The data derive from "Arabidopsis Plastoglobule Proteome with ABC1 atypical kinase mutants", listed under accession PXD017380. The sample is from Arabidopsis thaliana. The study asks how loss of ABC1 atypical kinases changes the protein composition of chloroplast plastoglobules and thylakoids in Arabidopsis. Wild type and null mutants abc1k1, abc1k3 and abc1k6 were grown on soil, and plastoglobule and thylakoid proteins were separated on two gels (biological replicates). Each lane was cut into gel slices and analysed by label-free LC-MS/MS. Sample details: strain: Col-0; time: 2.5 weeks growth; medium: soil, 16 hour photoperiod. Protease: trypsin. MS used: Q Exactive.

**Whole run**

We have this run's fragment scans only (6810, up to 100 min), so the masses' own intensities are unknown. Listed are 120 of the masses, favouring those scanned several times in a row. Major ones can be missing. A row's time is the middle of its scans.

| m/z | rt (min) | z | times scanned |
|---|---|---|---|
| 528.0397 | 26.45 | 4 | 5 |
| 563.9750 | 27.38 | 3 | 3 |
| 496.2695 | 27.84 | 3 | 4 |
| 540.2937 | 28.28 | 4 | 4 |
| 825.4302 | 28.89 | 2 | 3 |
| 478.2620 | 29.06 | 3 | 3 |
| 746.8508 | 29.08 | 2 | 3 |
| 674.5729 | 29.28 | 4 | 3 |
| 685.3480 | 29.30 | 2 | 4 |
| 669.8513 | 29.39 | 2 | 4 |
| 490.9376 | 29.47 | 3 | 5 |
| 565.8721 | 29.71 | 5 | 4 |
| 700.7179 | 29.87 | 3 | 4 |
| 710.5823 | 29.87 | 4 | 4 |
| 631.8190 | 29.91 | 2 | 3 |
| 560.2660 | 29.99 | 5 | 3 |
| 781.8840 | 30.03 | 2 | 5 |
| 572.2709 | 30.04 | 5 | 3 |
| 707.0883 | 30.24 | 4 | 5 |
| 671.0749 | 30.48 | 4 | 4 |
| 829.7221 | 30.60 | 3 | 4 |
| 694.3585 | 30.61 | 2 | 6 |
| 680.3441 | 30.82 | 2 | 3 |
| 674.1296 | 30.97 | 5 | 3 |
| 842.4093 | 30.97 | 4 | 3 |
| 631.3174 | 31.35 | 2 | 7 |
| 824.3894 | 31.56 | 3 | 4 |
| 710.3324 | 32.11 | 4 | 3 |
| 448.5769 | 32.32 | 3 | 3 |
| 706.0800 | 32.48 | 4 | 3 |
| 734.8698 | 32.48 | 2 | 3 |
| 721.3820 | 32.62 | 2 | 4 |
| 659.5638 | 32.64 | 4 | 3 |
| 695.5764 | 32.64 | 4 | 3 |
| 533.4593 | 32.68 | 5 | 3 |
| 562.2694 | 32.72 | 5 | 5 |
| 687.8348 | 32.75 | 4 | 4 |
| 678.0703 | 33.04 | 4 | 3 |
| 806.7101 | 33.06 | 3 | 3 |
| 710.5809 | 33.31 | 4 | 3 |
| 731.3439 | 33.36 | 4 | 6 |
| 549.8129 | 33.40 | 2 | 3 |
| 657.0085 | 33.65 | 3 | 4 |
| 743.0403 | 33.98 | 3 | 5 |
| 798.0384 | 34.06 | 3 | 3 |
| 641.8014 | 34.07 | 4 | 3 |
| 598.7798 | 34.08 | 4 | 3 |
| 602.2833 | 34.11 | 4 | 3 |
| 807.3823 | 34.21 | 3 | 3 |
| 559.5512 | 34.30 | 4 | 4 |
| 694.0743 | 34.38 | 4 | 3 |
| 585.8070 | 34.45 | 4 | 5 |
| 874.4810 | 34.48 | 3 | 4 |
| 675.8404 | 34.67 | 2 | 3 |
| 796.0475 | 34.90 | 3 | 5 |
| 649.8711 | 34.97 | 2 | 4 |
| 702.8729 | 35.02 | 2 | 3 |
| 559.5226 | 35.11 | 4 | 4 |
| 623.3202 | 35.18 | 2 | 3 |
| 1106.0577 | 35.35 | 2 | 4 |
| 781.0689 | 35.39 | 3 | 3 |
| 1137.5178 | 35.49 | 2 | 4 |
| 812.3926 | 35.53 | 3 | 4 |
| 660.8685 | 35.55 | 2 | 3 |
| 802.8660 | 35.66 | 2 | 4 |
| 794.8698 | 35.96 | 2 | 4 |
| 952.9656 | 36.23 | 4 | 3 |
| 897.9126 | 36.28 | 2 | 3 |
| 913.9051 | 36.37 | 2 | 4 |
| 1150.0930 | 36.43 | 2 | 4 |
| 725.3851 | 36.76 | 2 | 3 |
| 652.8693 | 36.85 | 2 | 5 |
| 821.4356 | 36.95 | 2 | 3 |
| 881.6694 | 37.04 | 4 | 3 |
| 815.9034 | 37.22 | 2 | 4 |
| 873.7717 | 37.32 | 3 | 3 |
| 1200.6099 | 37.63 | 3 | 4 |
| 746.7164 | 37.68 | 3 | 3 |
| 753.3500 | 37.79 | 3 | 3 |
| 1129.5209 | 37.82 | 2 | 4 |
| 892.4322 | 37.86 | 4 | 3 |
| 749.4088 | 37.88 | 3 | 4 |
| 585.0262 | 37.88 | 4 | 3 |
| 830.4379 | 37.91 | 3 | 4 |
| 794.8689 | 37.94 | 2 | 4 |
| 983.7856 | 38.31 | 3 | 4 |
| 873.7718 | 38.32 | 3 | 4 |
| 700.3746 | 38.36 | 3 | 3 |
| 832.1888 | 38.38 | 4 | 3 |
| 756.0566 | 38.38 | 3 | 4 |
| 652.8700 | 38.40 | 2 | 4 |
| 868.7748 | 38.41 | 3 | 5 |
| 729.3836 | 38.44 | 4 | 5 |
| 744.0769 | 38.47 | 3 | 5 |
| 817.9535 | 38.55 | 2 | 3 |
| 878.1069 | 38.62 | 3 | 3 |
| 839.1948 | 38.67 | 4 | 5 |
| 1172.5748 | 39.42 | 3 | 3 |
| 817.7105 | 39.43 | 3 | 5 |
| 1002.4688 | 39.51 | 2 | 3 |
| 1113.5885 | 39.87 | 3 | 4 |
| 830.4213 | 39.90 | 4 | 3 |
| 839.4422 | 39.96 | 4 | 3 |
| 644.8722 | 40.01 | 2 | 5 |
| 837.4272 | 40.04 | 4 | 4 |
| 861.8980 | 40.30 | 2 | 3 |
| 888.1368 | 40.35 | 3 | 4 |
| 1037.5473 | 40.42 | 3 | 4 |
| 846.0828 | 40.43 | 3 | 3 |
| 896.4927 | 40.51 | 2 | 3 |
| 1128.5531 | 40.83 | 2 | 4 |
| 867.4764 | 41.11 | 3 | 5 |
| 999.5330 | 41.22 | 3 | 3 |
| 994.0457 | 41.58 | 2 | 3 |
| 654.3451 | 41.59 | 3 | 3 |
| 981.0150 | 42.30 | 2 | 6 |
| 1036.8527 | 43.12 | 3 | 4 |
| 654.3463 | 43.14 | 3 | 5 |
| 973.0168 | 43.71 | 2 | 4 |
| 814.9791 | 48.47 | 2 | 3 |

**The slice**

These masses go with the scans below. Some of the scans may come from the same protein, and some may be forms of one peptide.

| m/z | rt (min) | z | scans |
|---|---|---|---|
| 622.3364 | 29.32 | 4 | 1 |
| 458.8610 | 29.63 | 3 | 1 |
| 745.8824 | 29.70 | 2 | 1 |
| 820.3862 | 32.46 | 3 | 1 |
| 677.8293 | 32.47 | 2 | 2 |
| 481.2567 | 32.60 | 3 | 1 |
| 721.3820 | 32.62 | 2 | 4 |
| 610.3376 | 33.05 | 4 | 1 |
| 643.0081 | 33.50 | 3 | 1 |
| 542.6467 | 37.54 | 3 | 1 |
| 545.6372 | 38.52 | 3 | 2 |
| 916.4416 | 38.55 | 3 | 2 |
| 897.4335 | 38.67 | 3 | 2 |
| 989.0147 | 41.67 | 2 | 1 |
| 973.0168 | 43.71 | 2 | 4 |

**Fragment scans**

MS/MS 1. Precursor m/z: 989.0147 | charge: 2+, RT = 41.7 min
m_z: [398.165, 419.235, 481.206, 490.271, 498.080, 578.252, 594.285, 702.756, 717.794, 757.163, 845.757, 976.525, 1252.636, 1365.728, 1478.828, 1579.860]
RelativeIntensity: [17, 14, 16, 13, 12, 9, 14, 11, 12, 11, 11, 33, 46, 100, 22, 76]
Matches: {"DPNATIIM(diox)LGTGTGIAPFR": 0.40}
From: Ferredoxin--NADP reductase, leaf isozyme 1, chloroplastic (LFNR1, Q9FKW6), if the peptide is right
Explained peaks:
398.165  b4
419.235  y3
481.206  b5-H2O
490.271  y4
594.285  b6-H2O
976.525  y10
1252.636  y12
1365.728  y13
1478.828  y14
1579.860  y15

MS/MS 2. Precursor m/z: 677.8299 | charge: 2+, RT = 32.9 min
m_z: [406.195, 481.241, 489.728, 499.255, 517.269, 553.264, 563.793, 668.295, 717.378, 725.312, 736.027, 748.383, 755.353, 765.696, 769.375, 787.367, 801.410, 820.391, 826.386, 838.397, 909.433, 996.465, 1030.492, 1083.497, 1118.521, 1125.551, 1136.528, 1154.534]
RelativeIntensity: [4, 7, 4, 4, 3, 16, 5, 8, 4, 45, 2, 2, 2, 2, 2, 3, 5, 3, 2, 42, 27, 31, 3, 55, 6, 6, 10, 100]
Matches: {"SIASSAIGDFGDSK": 0.99}
From: Ferredoxin--NADP reductase, leaf isozyme 1, chloroplastic (LFNR1, Q9FKW6)
Explained peaks:
406.195  y4
489.728  y10-H2O^2
499.255  b6-H2O
553.264  y5
668.295  y6
725.312  y7
820.391  y8-H2O
838.397  y8
909.433  y9
996.465  y10
1083.497  y11
1136.528  y12-H2O
1154.534  y12

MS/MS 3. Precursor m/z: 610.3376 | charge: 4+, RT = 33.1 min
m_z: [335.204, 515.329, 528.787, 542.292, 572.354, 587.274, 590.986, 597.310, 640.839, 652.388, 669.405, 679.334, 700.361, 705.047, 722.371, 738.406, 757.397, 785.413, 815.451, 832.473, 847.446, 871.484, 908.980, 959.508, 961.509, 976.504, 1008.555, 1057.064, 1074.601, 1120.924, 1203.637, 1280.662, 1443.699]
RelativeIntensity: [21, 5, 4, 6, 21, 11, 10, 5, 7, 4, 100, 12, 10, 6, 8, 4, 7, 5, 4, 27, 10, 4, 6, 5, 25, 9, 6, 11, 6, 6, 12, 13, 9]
Matches: {"VQVPAKWNPSKEIEYPGQVLR": 0.90}
From: Oxygen-evolving enhancer protein 2-1, chloroplastic (PSBP1, Q42029)
Explained peaks:
335.204  y6^2
515.329  y4
528.787  y9-H2O^2
572.354  y5
652.388  y6-NH3
669.405  y6
815.451  y7-NH3
832.473  y7
961.509  y8
1074.601  y9
1203.637  y10

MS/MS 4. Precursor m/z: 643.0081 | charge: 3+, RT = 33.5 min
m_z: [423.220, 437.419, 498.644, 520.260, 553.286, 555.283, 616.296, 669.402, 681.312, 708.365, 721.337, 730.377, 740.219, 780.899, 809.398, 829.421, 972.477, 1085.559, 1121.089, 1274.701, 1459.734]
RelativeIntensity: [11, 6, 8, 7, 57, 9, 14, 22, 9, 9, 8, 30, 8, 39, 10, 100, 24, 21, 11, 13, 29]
Matches: {"LGVPTSSSLLYKEEFEK": 0.99}
From: Ferredoxin--NADP reductase, leaf isozyme 1, chloroplastic (LFNR1, Q9FKW6)
Explained peaks:
423.220  y3
553.286  y14^3
681.312  y5
730.377  y12^2
780.899  y13^2
809.398  y6
829.421  y14^2
972.477  y7
1085.559  y8
1459.734  y12

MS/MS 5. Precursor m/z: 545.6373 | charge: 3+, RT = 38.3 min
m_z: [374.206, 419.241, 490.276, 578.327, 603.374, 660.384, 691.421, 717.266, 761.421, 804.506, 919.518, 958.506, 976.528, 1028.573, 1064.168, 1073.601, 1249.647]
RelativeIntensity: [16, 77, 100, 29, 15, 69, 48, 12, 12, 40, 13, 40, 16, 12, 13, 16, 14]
Matches: {"ATIIM(ox)LGTGTGIAPFR": 0.90}
From: Ferredoxin--NADP reductase, leaf isozyme 1, chloroplastic (LFNR1, Q9FKW6)
Explained peaks:
419.241  y3
490.276  y4
660.384  y6
761.421  y7
919.518  y9
958.506  y10-H2O
976.528  y10

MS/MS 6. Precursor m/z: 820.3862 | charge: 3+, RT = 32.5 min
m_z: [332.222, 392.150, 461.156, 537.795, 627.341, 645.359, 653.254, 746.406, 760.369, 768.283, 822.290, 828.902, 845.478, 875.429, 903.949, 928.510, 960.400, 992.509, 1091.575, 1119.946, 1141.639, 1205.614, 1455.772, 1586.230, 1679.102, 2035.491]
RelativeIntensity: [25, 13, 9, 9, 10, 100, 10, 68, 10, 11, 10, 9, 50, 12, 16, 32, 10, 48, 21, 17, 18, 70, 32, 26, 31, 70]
Matches: {"FEDNFDATSNLNVM(ox)VTPTDK(cam)K": 0.35}
From: Oxygen-evolving enhancer protein 2-1, chloroplastic (PSBP1, Q42029), if the peptide is right
Explained peaks:
392.150  b3
627.341  y5-H2O
645.359  y5
653.254  b5
746.406  y6
768.283  b6
822.290  b7-NH3
845.478  y7
903.949  y16^2
928.510  y8-CH4SO
992.509  y8
1091.575  y9
1205.614  y10
1455.772  y13-CH4SO

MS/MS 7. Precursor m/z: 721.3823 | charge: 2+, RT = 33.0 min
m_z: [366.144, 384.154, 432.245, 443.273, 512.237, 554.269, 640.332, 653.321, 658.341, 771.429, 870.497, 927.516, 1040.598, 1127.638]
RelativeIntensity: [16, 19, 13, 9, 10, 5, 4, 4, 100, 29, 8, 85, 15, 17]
Matches: {"EGQSIGVIPEGIDK": 0.99}
From: Ferredoxin--NADP reductase, leaf isozyme 1, chloroplastic (LFNR1, Q9FKW6)
Explained peaks:
384.154  b4-H2O
432.245  y4
512.237  int(PEGID)
640.332  y6-H2O
653.321  b7-H2O
658.341  y6
771.429  y7
870.497  y8
927.516  y9
1040.598  y10
1127.638  y11

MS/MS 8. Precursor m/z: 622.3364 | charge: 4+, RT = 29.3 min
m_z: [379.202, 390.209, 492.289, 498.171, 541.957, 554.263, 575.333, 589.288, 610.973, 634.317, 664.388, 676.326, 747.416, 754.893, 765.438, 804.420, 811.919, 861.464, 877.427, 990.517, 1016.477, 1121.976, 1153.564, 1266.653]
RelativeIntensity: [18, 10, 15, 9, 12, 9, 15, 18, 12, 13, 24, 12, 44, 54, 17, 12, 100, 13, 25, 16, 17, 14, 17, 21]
Matches: {"HQLITATVNGGKLYIC(cam)KAQAGDK": 0.99}
From: Oxygen-evolving enhancer protein 2-1, chloroplastic (PSBP1, Q42029) (or a close relative)
Explained peaks:
379.202  b3
492.289  b4
575.333  b5-H2O
589.288  y6
664.388  b6
747.416  b7-H2O
754.893  y14^2
765.438  b7
811.919  y15^2
861.464  y16^2
877.427  y8
990.517  y9
1153.564  y10
1266.653  y11

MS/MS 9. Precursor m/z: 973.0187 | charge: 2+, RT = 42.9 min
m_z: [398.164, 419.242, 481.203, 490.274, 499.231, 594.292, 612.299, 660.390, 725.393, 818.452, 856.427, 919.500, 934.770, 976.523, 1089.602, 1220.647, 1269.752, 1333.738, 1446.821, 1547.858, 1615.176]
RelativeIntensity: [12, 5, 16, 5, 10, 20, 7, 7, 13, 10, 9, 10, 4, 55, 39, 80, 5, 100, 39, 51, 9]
Against scan 5, this peptide measures about 310.13 Da heavier. The peaks in common include scan 5's y3, y4, y6, y9 and y10.
Matches: {"DPNATIIMLGTGTGIAPFR": 0.99}
From: Ferredoxin--NADP reductase, leaf isozyme 1, chloroplastic (LFNR1, Q9FKW6)
Explained peaks:
398.164  b4
419.242  y3
481.203  b5-H2O
490.274  y4
594.292  b6-H2O
612.299  b6
660.390  y6
725.393  b7
818.452  y8
856.427  b8
919.500  y9
976.523  y10
1089.602  y11
1220.647  y12
1333.738  y13
1446.821  y14
1547.858  y15

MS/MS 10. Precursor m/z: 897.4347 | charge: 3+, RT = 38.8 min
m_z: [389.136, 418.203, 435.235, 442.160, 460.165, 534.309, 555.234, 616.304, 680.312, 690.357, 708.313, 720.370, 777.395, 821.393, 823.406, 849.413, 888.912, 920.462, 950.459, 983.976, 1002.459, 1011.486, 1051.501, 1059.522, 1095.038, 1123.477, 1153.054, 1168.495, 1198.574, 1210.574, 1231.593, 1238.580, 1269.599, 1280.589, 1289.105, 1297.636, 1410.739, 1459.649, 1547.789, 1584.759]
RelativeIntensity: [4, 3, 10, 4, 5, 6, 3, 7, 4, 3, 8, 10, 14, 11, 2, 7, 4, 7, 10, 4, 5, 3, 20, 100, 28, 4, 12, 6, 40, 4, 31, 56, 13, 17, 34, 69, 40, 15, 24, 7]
Matches: {"ITGDDAPGETWHIVFTTEGEVPYR": 0.99}
From: Ferredoxin--NADP reductase, leaf isozyme 1, chloroplastic (LFNR1, Q9FKW6)
Explained peaks:
435.235  y3
534.309  y4
708.313  int(PGETWH)
720.370  y6
849.413  y7
950.459  y8
1051.501  y9
1059.522  y18^2
1095.038  y19^2
1198.574  y10
1238.580  y22^2
1280.589  y23-NH3^2
1289.105  y23^2
1297.636  y11
1410.739  y12
1547.789  y13

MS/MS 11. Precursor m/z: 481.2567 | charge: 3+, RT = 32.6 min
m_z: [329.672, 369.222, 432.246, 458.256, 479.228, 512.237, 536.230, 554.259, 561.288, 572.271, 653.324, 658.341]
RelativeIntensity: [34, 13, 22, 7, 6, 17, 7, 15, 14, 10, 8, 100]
Matches: {"EGQSIGVIPEGIDK": 0.90}
From: Ferredoxin--NADP reductase, leaf isozyme 1, chloroplastic (LFNR1, Q9FKW6)
Explained peaks:
329.672  y6^2
432.246  y4
512.237  int(PEGID)
554.259  b6-H2O
561.288  y5
572.271  b6
653.324  b7-H2O
658.341  y6

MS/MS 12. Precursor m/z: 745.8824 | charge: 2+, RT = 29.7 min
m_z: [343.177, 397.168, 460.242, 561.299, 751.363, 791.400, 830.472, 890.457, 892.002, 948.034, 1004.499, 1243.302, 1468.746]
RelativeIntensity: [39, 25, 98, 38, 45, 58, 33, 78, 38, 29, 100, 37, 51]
Matches: {"ATSNLNVMVTPTDK": 0.90}
From: Oxygen-evolving enhancer protein 2-1, chloroplastic (PSBP1, Q42029)
Explained peaks:
460.242  y4
561.299  y5
791.400  y7
890.457  y8
1004.499  y9

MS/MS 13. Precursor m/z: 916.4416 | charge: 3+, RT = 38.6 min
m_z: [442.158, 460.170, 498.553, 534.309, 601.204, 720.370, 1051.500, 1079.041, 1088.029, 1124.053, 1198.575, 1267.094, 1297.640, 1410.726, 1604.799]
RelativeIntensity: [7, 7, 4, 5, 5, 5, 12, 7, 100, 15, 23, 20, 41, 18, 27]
Matches: {"ITGDDAPGETWH(cam)IVFTTEGEVPYR": 0.40}
From: Ferredoxin--NADP reductase, leaf isozyme 1, chloroplastic (LFNR1, Q9FKW6), if the peptide is right
Explained peaks:
534.309  y4
720.370  y6
1051.500  y9
1079.041  y18-H2O^2
1088.029  y18^2
1198.575  y10
1267.094  y22^2
1297.640  y11
1410.726  y12
1604.799  y13

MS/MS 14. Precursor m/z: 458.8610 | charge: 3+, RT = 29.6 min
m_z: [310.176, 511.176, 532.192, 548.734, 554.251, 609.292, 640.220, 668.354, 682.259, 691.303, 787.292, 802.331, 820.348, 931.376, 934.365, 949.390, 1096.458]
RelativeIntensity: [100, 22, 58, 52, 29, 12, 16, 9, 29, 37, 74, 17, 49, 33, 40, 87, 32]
Matches: {"MFFEEHEDYK": 0.99}
From: Ferredoxin--NADP reductase, leaf isozyme 1, chloroplastic (LFNR1, Q9FKW6)
Explained peaks:
310.176  y2
511.176  int(EHED)
548.734  y8^2
554.251  y4
691.303  y5
802.331  y6-H2O
820.348  y6
931.376  y7-H2O
949.390  y7
1096.458  y8

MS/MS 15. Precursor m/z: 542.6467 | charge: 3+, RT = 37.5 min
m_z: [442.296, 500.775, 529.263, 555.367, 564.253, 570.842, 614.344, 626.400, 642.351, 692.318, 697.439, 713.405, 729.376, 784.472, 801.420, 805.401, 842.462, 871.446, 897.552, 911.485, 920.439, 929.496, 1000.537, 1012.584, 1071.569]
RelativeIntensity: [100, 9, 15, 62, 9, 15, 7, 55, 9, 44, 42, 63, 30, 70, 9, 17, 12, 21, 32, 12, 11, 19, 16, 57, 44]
Matches: {"SLGLDKDLSAALLGPR": 0.99}
From: Peroxiredoxin-2F, mitochondrial (PRXIIF, Q9M7T0)
Explained peaks:
500.775  b10^2
555.367  y5
570.842  y11^2
614.344  b6
626.400  y6
697.439  y7
713.405  y14^2
729.376  b7
784.472  y8
842.462  b8
897.552  y9
911.485  b9-H2O
929.496  b9
1000.537  b10
1012.584  y10
1071.569  b11

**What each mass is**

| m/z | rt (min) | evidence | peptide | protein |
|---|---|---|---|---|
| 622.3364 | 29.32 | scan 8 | HQLITATVNGGKLYIC(cam)KAQAGDK | PSBP1 (or a close relative) |
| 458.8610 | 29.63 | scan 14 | MFFEEHEDYK | LFNR1 |
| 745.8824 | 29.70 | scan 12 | ATSNLNVMVTPTDK | PSBP1 |
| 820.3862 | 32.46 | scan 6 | FEDNFDATSNLNVM(ox)VTPTDK(cam)K (only a guess) | PSBP1, if the peptide is right |
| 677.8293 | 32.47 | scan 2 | SIASSAIGDFGDSK | LFNR1 |
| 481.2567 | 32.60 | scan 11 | EGQSIGVIPEGIDK | LFNR1 |
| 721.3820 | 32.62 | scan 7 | EGQSIGVIPEGIDK | LFNR1 |
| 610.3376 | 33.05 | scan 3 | VQVPAKWNPSKEIEYPGQVLR | PSBP1 |
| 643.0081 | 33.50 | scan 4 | LGVPTSSSLLYKEEFEK | LFNR1 |
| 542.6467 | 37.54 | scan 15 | SLGLDKDLSAALLGPR | PRXIIF |
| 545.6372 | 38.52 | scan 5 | ATIIM(ox)LGTGTGIAPFR | LFNR1 |
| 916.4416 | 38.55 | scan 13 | ITGDDAPGETWH(cam)IVFTTEGEVPYR (only a guess) | LFNR1, if the peptide is right |
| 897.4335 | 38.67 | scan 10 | ITGDDAPGETWHIVFTTEGEVPYR | LFNR1 |
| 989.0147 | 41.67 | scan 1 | DPNATIIM(diox)LGTGTGIAPFR (only a guess) | LFNR1, if the peptide is right |
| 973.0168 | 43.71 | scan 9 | DPNATIIMLGTGTGIAPFR | LFNR1 |

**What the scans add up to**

- Scans 2, 4, 5, 7, 9, 10, 11 and 14: 7 peptides of Ferredoxin--NADP reductase, leaf isozyme 1, chloroplastic (LFNR1, Q9FKW6). These scans cover residues 94-131, 142-155, 206-224, 230-239 and 248-264 of its 360 residues. Scans 1 and 13 may belong here too.
- Scans 3, 8 and 12: 3 peptides of Oxygen-evolving enhancer protein 2-1, chloroplastic (PSBP1, Q42029). These scans cover residues 105-125, 132-145 and 221-243 of its 263 residues. 1 of the peptides could also come from a close relative. Scan 6 may belong here too.